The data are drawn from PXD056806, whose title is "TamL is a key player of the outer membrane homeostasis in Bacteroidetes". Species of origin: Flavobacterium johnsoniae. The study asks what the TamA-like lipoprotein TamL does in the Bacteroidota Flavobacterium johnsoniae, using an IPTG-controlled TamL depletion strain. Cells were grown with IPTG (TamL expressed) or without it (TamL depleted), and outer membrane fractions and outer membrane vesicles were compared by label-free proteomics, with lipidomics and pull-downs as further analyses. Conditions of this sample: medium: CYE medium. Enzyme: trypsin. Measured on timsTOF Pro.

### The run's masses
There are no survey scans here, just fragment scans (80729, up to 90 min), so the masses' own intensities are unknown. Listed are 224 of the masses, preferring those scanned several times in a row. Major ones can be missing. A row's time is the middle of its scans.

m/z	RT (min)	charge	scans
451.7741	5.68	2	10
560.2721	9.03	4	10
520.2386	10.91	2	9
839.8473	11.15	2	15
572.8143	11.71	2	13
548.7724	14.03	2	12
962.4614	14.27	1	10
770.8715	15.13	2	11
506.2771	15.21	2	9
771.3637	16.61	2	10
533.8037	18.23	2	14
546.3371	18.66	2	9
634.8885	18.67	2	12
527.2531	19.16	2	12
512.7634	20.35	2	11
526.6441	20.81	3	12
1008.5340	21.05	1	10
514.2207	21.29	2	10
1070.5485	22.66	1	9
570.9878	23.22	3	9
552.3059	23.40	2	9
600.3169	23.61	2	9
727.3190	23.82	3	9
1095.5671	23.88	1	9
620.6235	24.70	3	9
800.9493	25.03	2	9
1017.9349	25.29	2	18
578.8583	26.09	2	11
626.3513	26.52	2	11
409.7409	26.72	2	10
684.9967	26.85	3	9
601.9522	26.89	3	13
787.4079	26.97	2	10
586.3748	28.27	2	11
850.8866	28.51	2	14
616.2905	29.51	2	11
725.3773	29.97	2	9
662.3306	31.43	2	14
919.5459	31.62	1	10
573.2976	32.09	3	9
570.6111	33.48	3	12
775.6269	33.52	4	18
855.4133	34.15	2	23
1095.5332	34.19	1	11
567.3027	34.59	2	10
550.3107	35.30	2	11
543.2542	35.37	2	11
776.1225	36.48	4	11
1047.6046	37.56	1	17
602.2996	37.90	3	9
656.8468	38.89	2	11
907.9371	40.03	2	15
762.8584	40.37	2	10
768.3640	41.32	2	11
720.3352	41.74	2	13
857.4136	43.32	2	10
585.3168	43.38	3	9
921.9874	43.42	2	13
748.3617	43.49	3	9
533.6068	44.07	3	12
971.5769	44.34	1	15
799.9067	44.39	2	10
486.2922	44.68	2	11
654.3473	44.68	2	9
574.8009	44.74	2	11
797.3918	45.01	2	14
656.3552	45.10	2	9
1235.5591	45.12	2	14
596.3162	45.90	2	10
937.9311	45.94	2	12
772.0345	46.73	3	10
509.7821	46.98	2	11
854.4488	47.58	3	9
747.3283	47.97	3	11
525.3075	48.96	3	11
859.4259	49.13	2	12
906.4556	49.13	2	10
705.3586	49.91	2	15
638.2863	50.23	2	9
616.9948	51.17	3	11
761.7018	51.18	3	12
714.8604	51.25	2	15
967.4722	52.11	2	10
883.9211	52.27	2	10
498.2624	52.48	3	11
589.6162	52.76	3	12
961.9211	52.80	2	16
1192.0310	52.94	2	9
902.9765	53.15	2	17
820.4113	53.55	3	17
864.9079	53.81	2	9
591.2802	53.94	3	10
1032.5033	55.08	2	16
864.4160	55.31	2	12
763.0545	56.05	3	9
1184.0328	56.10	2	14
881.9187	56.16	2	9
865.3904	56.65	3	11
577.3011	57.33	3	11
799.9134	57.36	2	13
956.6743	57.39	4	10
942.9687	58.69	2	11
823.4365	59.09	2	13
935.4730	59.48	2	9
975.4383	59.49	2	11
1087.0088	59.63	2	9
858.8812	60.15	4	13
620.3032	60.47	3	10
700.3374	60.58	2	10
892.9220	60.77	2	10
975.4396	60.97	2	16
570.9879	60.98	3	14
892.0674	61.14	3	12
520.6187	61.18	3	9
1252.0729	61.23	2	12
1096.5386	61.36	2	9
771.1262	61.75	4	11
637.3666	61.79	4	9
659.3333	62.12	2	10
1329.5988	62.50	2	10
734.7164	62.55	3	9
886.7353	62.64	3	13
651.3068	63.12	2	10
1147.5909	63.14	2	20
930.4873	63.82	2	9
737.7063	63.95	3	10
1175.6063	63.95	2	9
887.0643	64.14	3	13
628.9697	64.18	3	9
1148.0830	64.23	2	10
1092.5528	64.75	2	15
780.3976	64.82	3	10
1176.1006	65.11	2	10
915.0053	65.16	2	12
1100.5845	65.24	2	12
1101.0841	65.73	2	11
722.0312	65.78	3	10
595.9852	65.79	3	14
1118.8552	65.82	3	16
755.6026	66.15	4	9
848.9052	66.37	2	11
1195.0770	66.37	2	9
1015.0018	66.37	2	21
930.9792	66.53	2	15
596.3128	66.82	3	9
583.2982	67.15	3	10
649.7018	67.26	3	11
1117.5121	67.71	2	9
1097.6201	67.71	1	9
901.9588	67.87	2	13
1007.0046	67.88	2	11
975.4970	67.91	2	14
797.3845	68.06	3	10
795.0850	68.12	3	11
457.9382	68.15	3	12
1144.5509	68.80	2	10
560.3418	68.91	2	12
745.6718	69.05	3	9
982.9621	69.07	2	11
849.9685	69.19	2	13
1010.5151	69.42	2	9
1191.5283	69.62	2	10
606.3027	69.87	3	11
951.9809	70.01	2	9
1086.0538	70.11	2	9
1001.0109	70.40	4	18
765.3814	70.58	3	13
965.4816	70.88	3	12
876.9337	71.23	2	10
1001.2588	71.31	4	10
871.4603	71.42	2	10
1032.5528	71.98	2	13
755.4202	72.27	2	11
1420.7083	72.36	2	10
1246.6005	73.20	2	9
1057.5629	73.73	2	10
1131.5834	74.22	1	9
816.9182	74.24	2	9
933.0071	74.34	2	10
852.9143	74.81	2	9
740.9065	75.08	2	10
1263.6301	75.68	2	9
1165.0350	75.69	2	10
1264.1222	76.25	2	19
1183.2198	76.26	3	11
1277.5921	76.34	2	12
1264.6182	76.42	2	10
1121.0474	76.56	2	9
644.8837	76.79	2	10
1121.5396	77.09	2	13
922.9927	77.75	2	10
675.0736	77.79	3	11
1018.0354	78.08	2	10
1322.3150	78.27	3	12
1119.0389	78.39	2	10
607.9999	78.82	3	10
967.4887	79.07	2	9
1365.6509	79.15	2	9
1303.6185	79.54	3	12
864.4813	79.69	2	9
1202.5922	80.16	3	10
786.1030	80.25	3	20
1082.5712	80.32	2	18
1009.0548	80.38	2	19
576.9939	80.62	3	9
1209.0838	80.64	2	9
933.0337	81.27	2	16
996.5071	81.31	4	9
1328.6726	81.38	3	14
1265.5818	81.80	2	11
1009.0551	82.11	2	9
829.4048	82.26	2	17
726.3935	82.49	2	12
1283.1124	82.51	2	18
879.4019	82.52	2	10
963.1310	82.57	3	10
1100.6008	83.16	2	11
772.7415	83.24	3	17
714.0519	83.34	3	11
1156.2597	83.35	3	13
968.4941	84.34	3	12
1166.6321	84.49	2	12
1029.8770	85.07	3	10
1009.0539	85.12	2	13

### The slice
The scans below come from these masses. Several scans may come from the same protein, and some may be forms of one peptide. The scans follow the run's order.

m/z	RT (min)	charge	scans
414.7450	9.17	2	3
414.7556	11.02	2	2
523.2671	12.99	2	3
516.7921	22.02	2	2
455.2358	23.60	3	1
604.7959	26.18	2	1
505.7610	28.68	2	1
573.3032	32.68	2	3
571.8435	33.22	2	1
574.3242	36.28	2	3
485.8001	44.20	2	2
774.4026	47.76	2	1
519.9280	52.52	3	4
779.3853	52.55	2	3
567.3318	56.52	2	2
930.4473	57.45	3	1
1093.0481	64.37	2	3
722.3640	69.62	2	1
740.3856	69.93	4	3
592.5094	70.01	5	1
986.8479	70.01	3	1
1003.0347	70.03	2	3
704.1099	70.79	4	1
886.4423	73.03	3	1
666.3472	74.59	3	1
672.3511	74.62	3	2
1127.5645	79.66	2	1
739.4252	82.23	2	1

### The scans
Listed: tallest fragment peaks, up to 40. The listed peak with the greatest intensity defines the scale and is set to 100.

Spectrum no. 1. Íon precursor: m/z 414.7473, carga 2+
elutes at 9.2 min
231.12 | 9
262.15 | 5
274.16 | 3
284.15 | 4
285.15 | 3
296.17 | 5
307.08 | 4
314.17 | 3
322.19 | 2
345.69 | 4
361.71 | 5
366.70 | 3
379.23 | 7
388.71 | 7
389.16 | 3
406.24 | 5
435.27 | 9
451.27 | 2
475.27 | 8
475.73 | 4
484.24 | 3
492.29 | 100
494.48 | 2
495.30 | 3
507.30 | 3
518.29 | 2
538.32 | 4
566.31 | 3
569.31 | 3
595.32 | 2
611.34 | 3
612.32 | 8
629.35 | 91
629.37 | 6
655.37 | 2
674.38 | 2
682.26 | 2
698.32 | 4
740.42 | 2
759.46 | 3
Assigned peaks: 322.19 y2+, 435.27 y3+, 492.29 y4+, 629.35 y5+, 379.23 y6++, 507.30 b5+, 475.27 y4-NH3+, 612.32 y5-NH3+, 740.42 y6-NH3+
Proposed sequence: AKHGLFR
Reliability: 99%
Protein: Large ribosomal subunit protein uL6 (rplF, A5FN06)

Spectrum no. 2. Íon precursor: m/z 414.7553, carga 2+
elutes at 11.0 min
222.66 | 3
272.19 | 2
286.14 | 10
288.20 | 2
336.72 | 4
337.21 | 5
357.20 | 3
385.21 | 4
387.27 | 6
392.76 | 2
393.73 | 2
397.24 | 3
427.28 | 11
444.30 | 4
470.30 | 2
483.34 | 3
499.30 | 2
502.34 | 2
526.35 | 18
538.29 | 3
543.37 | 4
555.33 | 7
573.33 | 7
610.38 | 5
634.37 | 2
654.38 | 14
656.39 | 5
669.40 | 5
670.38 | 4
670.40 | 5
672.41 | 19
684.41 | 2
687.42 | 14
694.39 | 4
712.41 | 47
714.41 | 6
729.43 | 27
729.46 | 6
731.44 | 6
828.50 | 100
Assigned peaks: 444.30 y3+, 543.37 y4+, 272.19 y4++, 672.41 y5+, 336.72 y5++, 729.43 y6+, 286.14 b3+, 385.21 b4+, 654.38 b6+, 427.28 y3-NH3+, 526.35 y4-NH3+, 712.41 y6-NH3+, 828.50 prec+
Proposed sequence: VGEVLRR
Reliability: 98%
Protein: Large ribosomal subunit protein uL6 (rplF, A5FN06)

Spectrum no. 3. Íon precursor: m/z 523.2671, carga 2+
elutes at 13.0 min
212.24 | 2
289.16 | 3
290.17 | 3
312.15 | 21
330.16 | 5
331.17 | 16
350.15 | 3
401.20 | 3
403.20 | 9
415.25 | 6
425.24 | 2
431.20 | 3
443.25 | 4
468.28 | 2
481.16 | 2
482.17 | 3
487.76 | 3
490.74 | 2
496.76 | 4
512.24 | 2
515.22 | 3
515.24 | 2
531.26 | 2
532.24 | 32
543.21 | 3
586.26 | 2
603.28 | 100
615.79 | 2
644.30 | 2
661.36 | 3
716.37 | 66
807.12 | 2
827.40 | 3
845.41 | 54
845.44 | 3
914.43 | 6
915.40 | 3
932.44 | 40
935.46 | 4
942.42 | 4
Assigned peaks: 289.16 y2+, 403.20 y3+, 532.24 y4+, 603.28 y5+, 716.37 y6+, 845.41 y7+, 932.44 y8+, 443.25 b4+, 515.22 y4-NH3+, 586.26 y5-NH3+, 827.40 y7-H2O+, 914.43 y8-H2O+, 312.15 b3-H2O+, 425.24 b4-H2O+, 401.20 int(SEIA)
Proposed sequence: LSEIAENNR
Reliability: 99%
Protein: Fused isobutyryl-CoA mutase (icmF, A5FHG1)

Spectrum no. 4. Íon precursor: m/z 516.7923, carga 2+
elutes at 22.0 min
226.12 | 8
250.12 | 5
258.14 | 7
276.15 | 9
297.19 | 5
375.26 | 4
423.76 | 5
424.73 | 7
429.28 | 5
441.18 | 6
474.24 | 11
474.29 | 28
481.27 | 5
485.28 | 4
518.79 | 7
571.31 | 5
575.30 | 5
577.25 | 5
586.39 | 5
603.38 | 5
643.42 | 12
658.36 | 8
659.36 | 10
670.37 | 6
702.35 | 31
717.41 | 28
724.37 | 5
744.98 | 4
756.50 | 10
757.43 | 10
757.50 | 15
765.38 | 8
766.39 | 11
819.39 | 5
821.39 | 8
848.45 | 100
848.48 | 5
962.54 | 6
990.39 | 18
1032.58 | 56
Assigned peaks: 276.15 y2+, 474.29 y4+, 717.41 y6+, 848.45 y7+, 424.73 y7++, 481.27 y8++, 658.36 b6+, 757.43 b7+, 258.14 y2-H2O+, 1032.58 prec+, 474.24 int(MDKV)
Proposed sequence: AIMDKVVEK
Reliability: 99%
Protein: Fused isobutyryl-CoA mutase (icmF, A5FHG1)

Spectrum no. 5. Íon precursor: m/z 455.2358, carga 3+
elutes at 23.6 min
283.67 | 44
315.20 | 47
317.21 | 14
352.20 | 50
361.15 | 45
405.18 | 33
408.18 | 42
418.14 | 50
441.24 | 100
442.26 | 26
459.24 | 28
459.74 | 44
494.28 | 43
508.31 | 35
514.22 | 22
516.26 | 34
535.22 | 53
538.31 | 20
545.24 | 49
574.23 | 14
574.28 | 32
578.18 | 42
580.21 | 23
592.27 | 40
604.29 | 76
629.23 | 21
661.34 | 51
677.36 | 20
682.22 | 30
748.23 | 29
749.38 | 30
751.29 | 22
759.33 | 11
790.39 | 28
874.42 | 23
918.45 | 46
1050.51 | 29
Assigned peaks: 315.20 y3+, 661.34 y7+, 441.24 b3+, 604.29 b4+, 790.39 b6+, 918.45 b8+, 459.74 b8++
Proposed sequence: RFHYVSAGMPAK
Reliability: 99%
Protein: Fused isobutyryl-CoA mutase (icmF, A5FHG1)

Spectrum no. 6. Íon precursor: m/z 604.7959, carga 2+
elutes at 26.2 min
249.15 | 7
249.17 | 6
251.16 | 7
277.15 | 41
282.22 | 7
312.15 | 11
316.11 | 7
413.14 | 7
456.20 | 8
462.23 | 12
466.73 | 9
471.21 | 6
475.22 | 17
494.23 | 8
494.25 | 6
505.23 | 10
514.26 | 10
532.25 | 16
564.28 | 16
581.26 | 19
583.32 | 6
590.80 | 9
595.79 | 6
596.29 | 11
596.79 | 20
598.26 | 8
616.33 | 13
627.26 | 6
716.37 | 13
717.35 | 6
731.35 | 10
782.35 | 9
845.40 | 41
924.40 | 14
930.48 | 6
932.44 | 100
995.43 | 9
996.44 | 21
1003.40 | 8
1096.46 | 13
Compared with scan 3, the neutral mass is about 163.06 Da heavier. The peaks in common include scan 3's y4+, y6+, y7+ and y8+.
Assigned peaks: 532.25 y4+, 716.37 y6+, 845.40 y7+, 932.44 y8+, 466.73 y8++, 277.15 b2+, 514.26 y9-H2O++, 475.22 b4-H2O+, 595.79 prec-H2O++, 596.29 prec-NH3++
Proposed sequence: YLSEIAENNR
Reliability: 90%
Protein: Fused isobutyryl-CoA mutase (icmF, A5FHG1)

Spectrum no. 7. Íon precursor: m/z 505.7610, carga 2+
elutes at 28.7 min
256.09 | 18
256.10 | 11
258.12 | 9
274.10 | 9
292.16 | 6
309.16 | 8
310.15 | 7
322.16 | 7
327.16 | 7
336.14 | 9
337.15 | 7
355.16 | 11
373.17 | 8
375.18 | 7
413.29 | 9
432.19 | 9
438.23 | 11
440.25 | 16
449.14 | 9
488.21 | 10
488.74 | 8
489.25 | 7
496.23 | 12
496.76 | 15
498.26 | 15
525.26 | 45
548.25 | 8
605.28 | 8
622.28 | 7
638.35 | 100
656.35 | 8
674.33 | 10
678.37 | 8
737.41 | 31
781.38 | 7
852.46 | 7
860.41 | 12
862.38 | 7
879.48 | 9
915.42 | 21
Assigned peaks: 438.23 y3+, 525.26 y4+, 638.35 y5+, 737.41 y6+, 274.10 b3+, 373.17 b4+, 292.16 y2-H2O+, 256.09 b3-H2O+, 355.16 b4-H2O+, 496.76 prec-H2O++
Proposed sequence: N[Deamidated]GTVISQYK
Reliability: 98%
Protein: Cell wall anchor protein (SAMN05444388_104288, A0A1M5MSK1)

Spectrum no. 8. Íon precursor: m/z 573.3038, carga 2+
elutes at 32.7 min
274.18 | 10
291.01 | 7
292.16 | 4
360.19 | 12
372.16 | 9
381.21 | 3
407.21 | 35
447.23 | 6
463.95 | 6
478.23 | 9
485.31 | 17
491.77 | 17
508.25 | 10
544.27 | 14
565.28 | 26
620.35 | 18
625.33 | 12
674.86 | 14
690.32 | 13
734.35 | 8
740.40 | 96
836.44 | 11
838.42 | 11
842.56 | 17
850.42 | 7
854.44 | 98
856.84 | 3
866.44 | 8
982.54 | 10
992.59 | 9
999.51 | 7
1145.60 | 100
Assigned peaks: 381.21 y3+, 544.27 y4+, 740.40 y6+, 854.44 y7+, 982.54 y8+, 491.77 y8++, 292.16 b2+, 999.51 b8+, 625.33 y5-H2O+, 836.44 y7-H2O+, 1145.60 prec+
Proposed sequence: YKNPVYSFK
Reliability: 99%
Protein: Fused isobutyryl-CoA mutase (icmF, A5FHG1)

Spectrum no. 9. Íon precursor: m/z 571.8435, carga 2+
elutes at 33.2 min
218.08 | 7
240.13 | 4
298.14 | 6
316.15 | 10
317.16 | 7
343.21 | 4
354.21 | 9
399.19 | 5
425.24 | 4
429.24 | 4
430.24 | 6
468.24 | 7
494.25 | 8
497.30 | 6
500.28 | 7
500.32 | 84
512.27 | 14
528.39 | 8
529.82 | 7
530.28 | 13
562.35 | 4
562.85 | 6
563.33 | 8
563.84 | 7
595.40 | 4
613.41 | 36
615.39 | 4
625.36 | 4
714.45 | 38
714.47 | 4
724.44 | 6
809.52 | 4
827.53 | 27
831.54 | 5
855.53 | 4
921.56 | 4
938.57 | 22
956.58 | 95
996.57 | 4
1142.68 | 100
Assigned peaks: 500.32 y4+, 613.41 y5+, 714.45 y6+, 827.53 y7+, 956.58 y8+, 316.15 b3+, 429.24 b4+, 530.28 b5+, 996.57 b9+, 809.52 y7-H2O+, 938.57 y8-H2O+, 298.14 b3-H2O+, 512.27 b5-H2O+, 625.36 b6-H2O+, 563.33 prec-NH3++, 1142.68 prec+
Proposed sequence: SVELTLPQKK
Reliability: 99%
Protein: Hypothetical lipoprotein (Fjoh_3831, A5FD71)

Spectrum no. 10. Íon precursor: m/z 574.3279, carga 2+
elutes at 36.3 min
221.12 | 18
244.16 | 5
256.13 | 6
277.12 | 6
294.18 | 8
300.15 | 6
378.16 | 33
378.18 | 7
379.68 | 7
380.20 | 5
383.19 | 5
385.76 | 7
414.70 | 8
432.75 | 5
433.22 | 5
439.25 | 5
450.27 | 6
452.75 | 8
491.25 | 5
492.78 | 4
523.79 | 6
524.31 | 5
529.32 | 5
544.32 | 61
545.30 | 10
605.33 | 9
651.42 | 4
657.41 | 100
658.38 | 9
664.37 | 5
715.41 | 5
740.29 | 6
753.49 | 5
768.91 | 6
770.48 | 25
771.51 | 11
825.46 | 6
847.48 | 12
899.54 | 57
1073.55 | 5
Assigned peaks: 244.16 y2+, 544.32 y5+, 657.41 y6+, 770.48 y7+, 899.54 y8+, 450.27 y8++, 378.16 b3+, 491.25 b4+, 452.75 b8++, 221.12 a2+, 277.12 int(FE)
Proposed sequence: TFEIISGRPK
Reliability: 99%
Protein: TonB-dependent receptor (Fjoh_4493, A5FBD0)

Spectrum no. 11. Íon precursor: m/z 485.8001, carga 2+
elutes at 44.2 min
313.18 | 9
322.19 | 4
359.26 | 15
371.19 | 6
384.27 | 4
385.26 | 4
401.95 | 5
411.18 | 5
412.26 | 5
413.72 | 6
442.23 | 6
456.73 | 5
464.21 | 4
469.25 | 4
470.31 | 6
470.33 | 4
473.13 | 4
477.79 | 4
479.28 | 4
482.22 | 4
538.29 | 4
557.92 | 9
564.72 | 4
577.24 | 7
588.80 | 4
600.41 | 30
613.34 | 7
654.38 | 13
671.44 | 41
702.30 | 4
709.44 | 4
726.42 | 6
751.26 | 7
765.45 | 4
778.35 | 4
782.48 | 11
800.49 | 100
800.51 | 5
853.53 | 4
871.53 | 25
Assigned peaks: 359.26 y3+, 600.41 y5+, 671.44 y6+, 800.49 y7+, 871.53 y8+, 371.19 b4+, 782.48 y7-H2O+, 853.53 y8-H2O+, 412.26 int(AIQV), 442.23 int(EAIQ)
Proposed sequence: VAEAIQVLK
Reliability: 99%
Protein: Fused isobutyryl-CoA mutase (icmF, A5FHG1)

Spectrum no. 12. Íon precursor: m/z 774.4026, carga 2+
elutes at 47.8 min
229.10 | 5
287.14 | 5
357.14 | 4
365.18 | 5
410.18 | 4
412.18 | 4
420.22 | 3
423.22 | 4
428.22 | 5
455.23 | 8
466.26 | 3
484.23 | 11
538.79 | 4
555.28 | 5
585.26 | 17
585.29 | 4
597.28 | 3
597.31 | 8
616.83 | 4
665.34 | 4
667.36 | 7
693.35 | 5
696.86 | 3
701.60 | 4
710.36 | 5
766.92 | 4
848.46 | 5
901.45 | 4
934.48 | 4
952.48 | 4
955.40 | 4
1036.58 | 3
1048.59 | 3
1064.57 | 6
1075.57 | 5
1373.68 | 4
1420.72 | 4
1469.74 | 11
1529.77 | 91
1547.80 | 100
Assigned peaks: 484.23 y4+, 597.31 y5+, 1075.57 y9+, 710.36 y13++, 1064.57 b10+, 1373.68 b13+, 410.18 y3-NH3+, 357.14 b4-NH3+, 455.23 b5-H2O+, 585.26 b6-NH3+, 934.48 b9-NH3+, 1036.58 a10+
Proposed sequence: QSTGVEVIHLGHDR
Reliability: 85%
Alternatives: another sequence or form [15%]
Protein: Fused isobutyryl-CoA mutase (icmF, A5FHG1)

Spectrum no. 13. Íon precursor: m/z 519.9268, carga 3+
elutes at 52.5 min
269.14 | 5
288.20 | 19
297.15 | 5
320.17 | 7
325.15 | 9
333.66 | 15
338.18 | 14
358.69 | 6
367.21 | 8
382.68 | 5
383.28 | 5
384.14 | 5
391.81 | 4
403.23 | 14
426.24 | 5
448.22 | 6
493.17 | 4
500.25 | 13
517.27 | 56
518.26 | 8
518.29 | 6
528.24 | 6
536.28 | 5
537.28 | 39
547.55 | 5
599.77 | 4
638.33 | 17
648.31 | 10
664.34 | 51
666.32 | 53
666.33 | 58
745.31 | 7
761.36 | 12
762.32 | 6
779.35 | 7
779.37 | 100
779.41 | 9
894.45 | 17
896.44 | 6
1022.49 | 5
Assigned peaks: 288.20 y2+, 403.23 y3+, 517.27 y4+, 664.34 y5+, 779.37 y6+, 338.18 b3+, 537.28 b5+, 269.14 b5++, 666.32 b6+, 333.66 b6++, 779.41 b7+, 500.25 y4-NH3+, 761.36 y6-H2O+, 320.17 b3-H2O+, 648.31 b6-H2O+, 325.15 b6-NH3++, 638.33 a6+
Proposed sequence: SLHAQEIDFNDIR
Reliability: 99%
Protein: Fused isobutyryl-CoA mutase (icmF, A5FHG1)

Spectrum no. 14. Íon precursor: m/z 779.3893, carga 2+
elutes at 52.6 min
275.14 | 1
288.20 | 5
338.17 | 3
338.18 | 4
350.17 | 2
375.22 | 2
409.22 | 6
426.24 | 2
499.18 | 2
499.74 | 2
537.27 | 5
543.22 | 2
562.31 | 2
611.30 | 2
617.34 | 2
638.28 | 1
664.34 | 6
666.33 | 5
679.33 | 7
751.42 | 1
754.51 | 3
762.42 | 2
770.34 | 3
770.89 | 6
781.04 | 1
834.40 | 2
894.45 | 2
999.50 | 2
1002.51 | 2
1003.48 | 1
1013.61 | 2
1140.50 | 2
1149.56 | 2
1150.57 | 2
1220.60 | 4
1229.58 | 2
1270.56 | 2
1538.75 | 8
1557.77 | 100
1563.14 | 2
Same neutral mass as scan 13, at another charge and at about the same time. Shared peaks include scan 13's b3+, b5+, b6+, y2+ and y5+.
Assigned peaks: 288.20 y2+, 664.34 y5+, 1149.56 y9+, 1220.60 y10+, 679.33 y11++, 338.18 b3+, 409.22 b4+, 537.27 b5+, 666.33 b6+, 894.45 b8+, 1270.56 b11+, 1003.48 y8-H2O+, 1557.77 prec+, 1150.57 y9+ M+1
Proposed sequence: SLHAQEIDFNDIR
Reliability: 99%
Protein: Fused isobutyryl-CoA mutase (icmF, A5FHG1)

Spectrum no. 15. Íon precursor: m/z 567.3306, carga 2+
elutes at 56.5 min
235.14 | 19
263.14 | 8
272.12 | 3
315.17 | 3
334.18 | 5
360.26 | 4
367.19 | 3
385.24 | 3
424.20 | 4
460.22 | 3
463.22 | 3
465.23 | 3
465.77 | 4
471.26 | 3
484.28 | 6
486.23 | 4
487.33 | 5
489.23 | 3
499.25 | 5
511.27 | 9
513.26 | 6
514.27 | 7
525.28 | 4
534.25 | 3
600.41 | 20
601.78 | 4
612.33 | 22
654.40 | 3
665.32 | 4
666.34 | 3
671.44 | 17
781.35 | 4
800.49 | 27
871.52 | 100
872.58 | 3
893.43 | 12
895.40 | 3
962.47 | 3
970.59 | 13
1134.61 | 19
Against scan 11, this peptide measures about 163.06 Da heavier. Recurring here: that scan's y5+, y6+, y7+ and y8+. Shifted by that mass: that scan's b4+ to 534.25 (b5+ here).
Assigned peaks: 487.33 y4+, 600.41 y5+, 671.44 y6+, 800.49 y7+, 871.52 y8+, 970.59 y9+, 263.14 b2+, 334.18 b3+, 463.22 b4+, 534.25 b5+, 235.14 a2+, 272.12 int(AEA)
Proposed sequence: YVAEAIQVLK
Reliability: 99%
Protein: Fused isobutyryl-CoA mutase (icmF, A5FHG1)

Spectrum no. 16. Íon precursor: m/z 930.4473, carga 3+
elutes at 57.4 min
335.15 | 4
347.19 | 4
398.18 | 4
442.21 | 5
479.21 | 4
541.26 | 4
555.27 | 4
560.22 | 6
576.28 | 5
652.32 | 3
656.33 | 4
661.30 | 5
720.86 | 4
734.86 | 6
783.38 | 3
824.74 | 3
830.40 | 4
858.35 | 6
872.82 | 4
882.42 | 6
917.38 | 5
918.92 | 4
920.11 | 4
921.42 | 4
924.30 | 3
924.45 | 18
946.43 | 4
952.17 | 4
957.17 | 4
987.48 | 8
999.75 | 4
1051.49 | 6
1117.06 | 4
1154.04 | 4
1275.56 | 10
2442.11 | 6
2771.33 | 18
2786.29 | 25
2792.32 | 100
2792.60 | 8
Assigned peaks: 347.19 y3+, 882.42 y7+, 555.27 y9++, 734.86 y12++, 987.48 y16++, 560.22 b5+, 661.30 b11++, 783.38 b13++, 652.32 b11-H2O++, 924.45 prec-H2O+++
Proposed sequence: ATEEEKQYQITMLDNLHNFHEAK
Reliability: 90%
Protein: Fused isobutyryl-CoA mutase (icmF, A5FHG1)

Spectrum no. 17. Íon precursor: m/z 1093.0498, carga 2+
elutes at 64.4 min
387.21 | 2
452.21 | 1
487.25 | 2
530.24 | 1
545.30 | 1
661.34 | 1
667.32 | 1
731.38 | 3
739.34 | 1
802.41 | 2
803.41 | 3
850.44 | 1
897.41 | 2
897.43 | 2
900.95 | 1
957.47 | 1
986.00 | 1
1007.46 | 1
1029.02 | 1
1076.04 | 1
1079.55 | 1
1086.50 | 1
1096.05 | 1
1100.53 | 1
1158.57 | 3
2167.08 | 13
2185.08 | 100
Assigned peaks: 545.30 y4+, 802.41 y7+, 1158.57 y10+, 1029.02 y19++, 487.25 b5+, 897.41 b9-NH3+, 2185.08 prec+
Proposed sequence: QSGLTQNNALDQIAADQIER
Reliability: 90%
Protein: TonB-dependent receptor (Fjoh_4493, A5FBD0)

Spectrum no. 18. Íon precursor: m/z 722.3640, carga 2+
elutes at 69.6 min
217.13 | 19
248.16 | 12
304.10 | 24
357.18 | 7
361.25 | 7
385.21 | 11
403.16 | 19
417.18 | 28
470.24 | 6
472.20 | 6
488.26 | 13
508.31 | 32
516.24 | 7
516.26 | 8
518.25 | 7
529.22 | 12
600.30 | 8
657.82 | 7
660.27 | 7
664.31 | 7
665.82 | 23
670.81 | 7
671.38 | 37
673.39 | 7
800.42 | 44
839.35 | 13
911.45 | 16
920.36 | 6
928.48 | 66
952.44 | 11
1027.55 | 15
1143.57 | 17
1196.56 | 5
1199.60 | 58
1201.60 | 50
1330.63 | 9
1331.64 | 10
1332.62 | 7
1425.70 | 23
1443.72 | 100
Assigned peaks: 248.16 y2+, 361.25 y3+, 508.31 y4+, 671.38 y5+, 800.42 y6+, 928.48 y7+, 1027.55 y8+, 1199.60 y10+, 600.30 y10++, 1330.63 y11+, 665.82 y11++, 417.18 b4+, 516.24 b5+, 1196.56 b10+, 911.45 y7-NH3+, 217.13 a2+, 1443.72 prec+, 304.10 int(MGD), 357.18 int(VQE), 403.16 int(MGDV), 472.20 int(DVQE), 1331.64 y11+ M+1
Proposed sequence: LMGDVQEYFITK
Reliability: 99%
Protein: Fused isobutyryl-CoA mutase (icmF, A5FHG1)

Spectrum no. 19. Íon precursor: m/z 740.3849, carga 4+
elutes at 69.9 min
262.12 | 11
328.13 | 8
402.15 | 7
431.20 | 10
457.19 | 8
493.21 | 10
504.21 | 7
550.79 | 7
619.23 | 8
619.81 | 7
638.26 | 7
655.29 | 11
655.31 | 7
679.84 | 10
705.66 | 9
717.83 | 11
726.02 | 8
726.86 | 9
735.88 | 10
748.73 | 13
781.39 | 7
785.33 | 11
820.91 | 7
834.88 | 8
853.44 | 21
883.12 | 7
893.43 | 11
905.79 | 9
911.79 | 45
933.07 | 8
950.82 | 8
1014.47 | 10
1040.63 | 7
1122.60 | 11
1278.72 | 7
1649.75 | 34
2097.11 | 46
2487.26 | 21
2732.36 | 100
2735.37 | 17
Assigned peaks: 550.79 y10++, 2097.11 y19+, 1122.60 y20++, 748.73 y20+++, 2487.26 y22+, 853.44 y23+++, 2732.36 y25+
Proposed sequence: LISSAENFPEIAKPVFDKIHESNASSK
Reliability: 60%
Alternatives: another sequence or form [40%]
Protein: Fused isobutyryl-CoA mutase (icmF, A5FHG1), if the peptide is right

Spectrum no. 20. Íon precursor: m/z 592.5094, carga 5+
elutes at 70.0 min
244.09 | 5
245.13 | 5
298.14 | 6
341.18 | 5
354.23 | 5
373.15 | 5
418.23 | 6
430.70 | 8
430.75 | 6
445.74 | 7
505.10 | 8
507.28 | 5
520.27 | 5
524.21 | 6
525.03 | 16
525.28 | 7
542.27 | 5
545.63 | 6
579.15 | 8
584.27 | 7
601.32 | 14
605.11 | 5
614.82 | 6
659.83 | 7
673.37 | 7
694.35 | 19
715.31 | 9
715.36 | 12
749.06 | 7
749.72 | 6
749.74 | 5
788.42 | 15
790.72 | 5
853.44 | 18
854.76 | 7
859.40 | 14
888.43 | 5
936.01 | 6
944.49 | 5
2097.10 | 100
Assigned peaks: 859.40 y8+, 520.27 y14+++, 936.01 y17++, 2097.10 y19+, 853.44 y23+++, 601.32 b6+, 715.36 b7+
Proposed sequence: LISSAENFPEIAKPVFDKIHESNASSK
Reliability: 90%
Protein: Fused isobutyryl-CoA mutase (icmF, A5FHG1)

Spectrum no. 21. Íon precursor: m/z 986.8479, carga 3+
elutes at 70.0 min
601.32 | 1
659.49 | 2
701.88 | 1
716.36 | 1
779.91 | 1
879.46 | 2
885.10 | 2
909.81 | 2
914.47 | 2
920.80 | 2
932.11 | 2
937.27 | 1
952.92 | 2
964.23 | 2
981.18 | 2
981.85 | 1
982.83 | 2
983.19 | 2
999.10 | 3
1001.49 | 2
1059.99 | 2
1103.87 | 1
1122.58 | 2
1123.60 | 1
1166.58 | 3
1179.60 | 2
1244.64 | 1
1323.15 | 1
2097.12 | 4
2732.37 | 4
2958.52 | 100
Assigned peaks: 779.91 y14++, 879.46 y16++, 2097.12 y19+, 1122.58 y20++, 1179.60 y21++, 1323.15 y24++, 2732.37 y25+, 601.32 b6+, 981.18 prec-NH3+++, 2958.52 prec+
Proposed sequence: LISSAENFPEIAKPVFDKIHESNASSK
Reliability: 90%
Protein: Fused isobutyryl-CoA mutase (icmF, A5FHG1)

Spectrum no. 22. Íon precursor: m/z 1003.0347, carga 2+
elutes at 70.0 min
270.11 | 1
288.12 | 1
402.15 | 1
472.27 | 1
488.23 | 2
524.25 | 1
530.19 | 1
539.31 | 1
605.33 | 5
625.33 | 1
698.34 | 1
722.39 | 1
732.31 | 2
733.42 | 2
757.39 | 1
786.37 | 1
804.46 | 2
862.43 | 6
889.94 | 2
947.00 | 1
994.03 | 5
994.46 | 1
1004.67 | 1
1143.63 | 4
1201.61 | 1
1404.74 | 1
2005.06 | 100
Assigned peaks: 605.33 y5+, 733.42 y6+, 804.46 y7+, 1143.63 y10+, 1404.74 y12+, 889.94 y16++, 472.27 b5+, 862.43 b8+, 1201.61 b11+, 698.34 b7-NH3+, 994.03 prec-H2O++, 2005.06 prec+, 539.31 int(PEIAK)
Proposed sequence: LISSAENFPEIAKPVFDK
Reliability: 90%
Protein: Fused isobutyryl-CoA mutase (icmF, A5FHG1)

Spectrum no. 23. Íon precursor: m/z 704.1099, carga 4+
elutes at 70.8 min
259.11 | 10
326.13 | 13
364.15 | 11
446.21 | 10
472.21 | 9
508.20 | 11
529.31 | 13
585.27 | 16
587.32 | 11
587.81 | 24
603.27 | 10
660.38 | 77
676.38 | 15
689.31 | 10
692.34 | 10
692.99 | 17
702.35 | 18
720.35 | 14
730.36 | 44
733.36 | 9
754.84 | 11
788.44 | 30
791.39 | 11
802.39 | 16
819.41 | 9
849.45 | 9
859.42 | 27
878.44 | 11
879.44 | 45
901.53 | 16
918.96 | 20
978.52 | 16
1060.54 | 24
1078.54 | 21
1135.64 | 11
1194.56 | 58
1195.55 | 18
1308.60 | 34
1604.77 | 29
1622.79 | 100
Assigned peaks: 587.32 y10++, 730.36 y13++, 1622.79 y14+, 918.96 y16++, 529.31 b5+, 676.38 b6+, 791.39 b7+, 878.44 b8+, 1078.54 b10+, 1604.77 y14-H2O+, 859.42 y15-H2O++, 1060.54 b10-H2O+, 587.81 b11-NH3++
Proposed sequence: RLSTAFDSVTLYGNDPDLRPDIYGK
Reliability: 90%
Protein: Fused isobutyryl-CoA mutase (icmF, A5FHG1)

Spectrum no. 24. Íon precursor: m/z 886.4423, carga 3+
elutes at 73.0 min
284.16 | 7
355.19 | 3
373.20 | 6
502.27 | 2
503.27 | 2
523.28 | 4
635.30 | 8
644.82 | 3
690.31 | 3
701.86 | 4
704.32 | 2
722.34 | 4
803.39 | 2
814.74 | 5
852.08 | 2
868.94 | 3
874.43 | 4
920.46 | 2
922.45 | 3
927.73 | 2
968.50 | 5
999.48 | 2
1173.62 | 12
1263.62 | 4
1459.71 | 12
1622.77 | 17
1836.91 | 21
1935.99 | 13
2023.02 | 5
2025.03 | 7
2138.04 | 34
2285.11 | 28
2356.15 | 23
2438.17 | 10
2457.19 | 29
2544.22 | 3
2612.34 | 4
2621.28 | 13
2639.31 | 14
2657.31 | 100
Relative to scan 23, this peptide measures about 156.11 Da lighter. Shared peaks include that scan's y14+. Moved by the same mass: that scan's b5+ to 373.20 (b4+ here), b7+ to 635.30 (b6+ here), b8+ to 722.34 (b7+ here), b10+ to 922.45 (b9+ here).
Assigned peaks: 1173.62 y10+, 644.82 y11++, 701.86 y12++, 1459.71 y13+, 1622.77 y14+, 1836.91 y16+, 1935.99 y17+, 968.50 y17++, 2023.02 y18+, 2138.04 y19+, 2285.11 y20+, 2356.15 y21+, 2457.19 y22+, 2544.22 y23+, 373.20 b4+, 635.30 b6+, 722.34 b7+, 922.45 b9+, 1263.62 y23-H2O++, 284.16 b3-H2O+, 355.19 b4-H2O+, 502.27 b5-H2O+, 704.32 b7-H2O+, 803.39 b8-H2O+, 2657.31 prec+
Proposed sequence: LSTAFDSVTLYGNDPDLRPDIYGK
Reliability: 99%
Protein: Fused isobutyryl-CoA mutase (icmF, A5FHG1)

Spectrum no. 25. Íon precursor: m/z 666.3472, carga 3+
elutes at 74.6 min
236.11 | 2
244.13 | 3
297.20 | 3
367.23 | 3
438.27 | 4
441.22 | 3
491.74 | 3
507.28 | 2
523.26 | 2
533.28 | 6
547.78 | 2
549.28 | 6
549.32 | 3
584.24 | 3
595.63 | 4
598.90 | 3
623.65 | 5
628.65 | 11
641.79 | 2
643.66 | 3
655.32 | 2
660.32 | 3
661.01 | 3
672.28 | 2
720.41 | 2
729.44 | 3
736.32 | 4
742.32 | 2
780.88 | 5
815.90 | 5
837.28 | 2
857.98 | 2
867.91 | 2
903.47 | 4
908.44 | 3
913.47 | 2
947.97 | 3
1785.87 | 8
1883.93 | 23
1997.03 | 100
Assigned peaks: 533.28 y4+, 903.47 y8+, 549.28 y10++, 815.90 y15++, 595.63 y17+++, 1883.93 y18+, 367.23 b4+, 438.27 b5+, 547.78 b11++, 1997.03 prec+
Proposed sequence: IVT[Dehydrated]AASLFDGHDAAINIMR
Reliability: 35%
Alternatives: another sequence or form [65%]
Protein: Fused isobutyryl-CoA mutase (icmF, A5FHG1), if the peptide is right

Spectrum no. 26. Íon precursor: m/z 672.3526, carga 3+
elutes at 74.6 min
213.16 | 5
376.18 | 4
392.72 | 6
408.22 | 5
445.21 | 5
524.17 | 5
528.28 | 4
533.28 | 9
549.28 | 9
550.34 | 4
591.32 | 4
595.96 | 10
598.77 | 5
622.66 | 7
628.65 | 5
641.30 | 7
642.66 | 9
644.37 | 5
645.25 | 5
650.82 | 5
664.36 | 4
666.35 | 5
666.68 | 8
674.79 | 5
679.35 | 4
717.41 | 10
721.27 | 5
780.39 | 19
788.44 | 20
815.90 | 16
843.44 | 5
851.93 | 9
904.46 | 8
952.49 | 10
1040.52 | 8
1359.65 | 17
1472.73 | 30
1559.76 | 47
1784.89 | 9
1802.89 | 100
Assigned peaks: 533.28 y4+, 717.41 y6+, 788.44 y7+, 549.28 y10++, 1359.65 y12+, 1472.73 y13+, 1559.76 y14+, 780.39 y14++, 815.90 y15++, 1802.89 y17+, 213.16 b2+, 1784.89 y17-H2O+, 666.35 prec-H2O+++, 666.68 prec-NH3+++
Proposed sequence: IVTAASLFDGHDAAINIMR
Reliability: 99%
Protein: Fused isobutyryl-CoA mutase (icmF, A5FHG1)

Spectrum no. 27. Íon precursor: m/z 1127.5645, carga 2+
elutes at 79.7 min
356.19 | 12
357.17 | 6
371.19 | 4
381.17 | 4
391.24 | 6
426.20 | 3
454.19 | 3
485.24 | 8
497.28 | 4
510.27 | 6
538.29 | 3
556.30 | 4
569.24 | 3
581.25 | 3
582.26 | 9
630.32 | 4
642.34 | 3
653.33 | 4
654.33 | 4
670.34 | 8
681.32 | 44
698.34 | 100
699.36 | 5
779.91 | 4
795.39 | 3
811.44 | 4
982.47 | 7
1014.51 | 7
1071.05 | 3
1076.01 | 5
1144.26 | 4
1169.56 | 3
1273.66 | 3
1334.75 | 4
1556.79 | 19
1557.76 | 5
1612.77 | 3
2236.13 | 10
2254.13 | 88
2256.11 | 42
Assigned peaks: 391.24 y3+, 811.44 y7+, 1273.66 y11+, 1556.79 y14+, 356.19 b3+, 485.24 b4+, 698.34 b6+, 795.39 b7+, 582.26 b5-NH3+, 681.32 b6-NH3+, 2254.13 prec+, 371.19 int(LQE)
Proposed sequence: NLQENVPGEFPFASGLYPFK
Reliability: 90%
Protein: Fused isobutyryl-CoA mutase (icmF, A5FHG1)

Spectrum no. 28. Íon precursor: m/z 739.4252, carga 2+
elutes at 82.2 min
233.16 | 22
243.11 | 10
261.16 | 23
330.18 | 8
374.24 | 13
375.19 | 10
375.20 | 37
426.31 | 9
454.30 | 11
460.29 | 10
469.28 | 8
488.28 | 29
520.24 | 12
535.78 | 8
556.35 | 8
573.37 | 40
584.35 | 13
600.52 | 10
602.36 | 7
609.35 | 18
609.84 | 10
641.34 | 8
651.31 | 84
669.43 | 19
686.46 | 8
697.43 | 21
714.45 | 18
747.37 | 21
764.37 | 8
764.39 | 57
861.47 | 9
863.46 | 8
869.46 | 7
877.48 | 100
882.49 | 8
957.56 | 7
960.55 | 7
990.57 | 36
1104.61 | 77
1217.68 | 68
Assigned peaks: 651.31 y5+, 764.39 y6+, 877.48 y7+, 990.57 y8+, 1104.61 y9+, 1217.68 y10+, 609.35 y10++, 261.16 b2+, 374.24 b3+, 488.28 b4+, 714.45 b6+, 520.24 y4-NH3+, 747.37 y6-NH3+, 584.35 b5-NH3+, 697.43 b6-NH3+, 233.16 a2+, 460.29 a4+, 686.46 a6+, 243.11 int(NQ), 375.20 int(FLN), 454.30 int(LNLL), 469.28 int(LLNQ)
Proposed sequence: IFLNLLLNQFDK
Reliability: 99%
Protein: Fused isobutyryl-CoA mutase (icmF, A5FHG1)

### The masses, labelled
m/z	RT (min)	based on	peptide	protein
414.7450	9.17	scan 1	AKHGLFR	rplF
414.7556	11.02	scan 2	VGEVLRR	rplF
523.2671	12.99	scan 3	LSEIAENNR	icmF
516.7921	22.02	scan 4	AIMDKVVEK	icmF
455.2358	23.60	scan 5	RFHYVSAGMPAK	icmF
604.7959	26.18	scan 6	YLSEIAENNR	icmF
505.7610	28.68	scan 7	N[Deamidated]GTVISQYK	Cell wall anchor protein (A0A1M5MSK1)
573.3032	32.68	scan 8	YKNPVYSFK	icmF
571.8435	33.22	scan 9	SVELTLPQKK	Hypothetical lipoprotein (A5FD71)
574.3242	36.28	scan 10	TFEIISGRPK	TonB-dependent receptor (A5FBD0)
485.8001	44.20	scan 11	VAEAIQVLK	icmF
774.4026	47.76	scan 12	QSTGVEVIHLGHDR	icmF
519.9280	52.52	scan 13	SLHAQEIDFNDIR	icmF
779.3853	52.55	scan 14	SLHAQEIDFNDIR	icmF
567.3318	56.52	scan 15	YVAEAIQVLK	icmF
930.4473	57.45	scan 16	ATEEEKQYQITMLDNLHNFHEAK	icmF
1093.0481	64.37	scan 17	QSGLTQNNALDQIAADQIER	TonB-dependent receptor (A5FBD0)
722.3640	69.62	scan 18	LMGDVQEYFITK	icmF
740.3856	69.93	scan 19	LISSAENFPEIAKPVFDKIHESNASSK (uncertain)	icmF, if the peptide is right
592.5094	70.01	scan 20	LISSAENFPEIAKPVFDKIHESNASSK	icmF
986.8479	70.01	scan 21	LISSAENFPEIAKPVFDKIHESNASSK	icmF
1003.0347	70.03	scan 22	LISSAENFPEIAKPVFDK	icmF
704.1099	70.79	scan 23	RLSTAFDSVTLYGNDPDLRPDIYGK	icmF
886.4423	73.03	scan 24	LSTAFDSVTLYGNDPDLRPDIYGK	icmF
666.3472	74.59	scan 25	IVT[Dehydrated]AASLFDGHDAAINIMR (only a guess)	icmF, if the peptide is right
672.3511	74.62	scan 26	IVTAASLFDGHDAAINIMR	icmF
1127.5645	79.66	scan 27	NLQENVPGEFPFASGLYPFK	icmF
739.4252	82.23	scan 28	IFLNLLLNQFDK	icmF

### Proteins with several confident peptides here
- Scans 1 and 2: 2 peptides of Large ribosomal subunit protein uL6 (rplF, A5FN06). These scans cover residues 62-68 and 168-174 of its 180 residues.
- Scans 3, 4, 5, 6, 8, 11, 12, 13, 14, 15, 16, 18, 20, 21, 22, 23, 24, 26, 27 and 28: 18 peptides of Fused isobutyryl-CoA mutase (icmF, A5FHG1). These scans cover residues 15-33, 37-50, 169-195, 277-286, 396-404, 433-442, 498-509, 532-540, 578-597, 619-655, 808-819, 923-935 and 1075-1097 of its 1146 residues. Scans 19 and 25 may belong here too.
- Scans 10 and 17: 2 peptides of TonB-dependent receptor (Fjoh_4493, A5FBD0). These scans cover residues 88-97 and 180-199 of its 791 residues.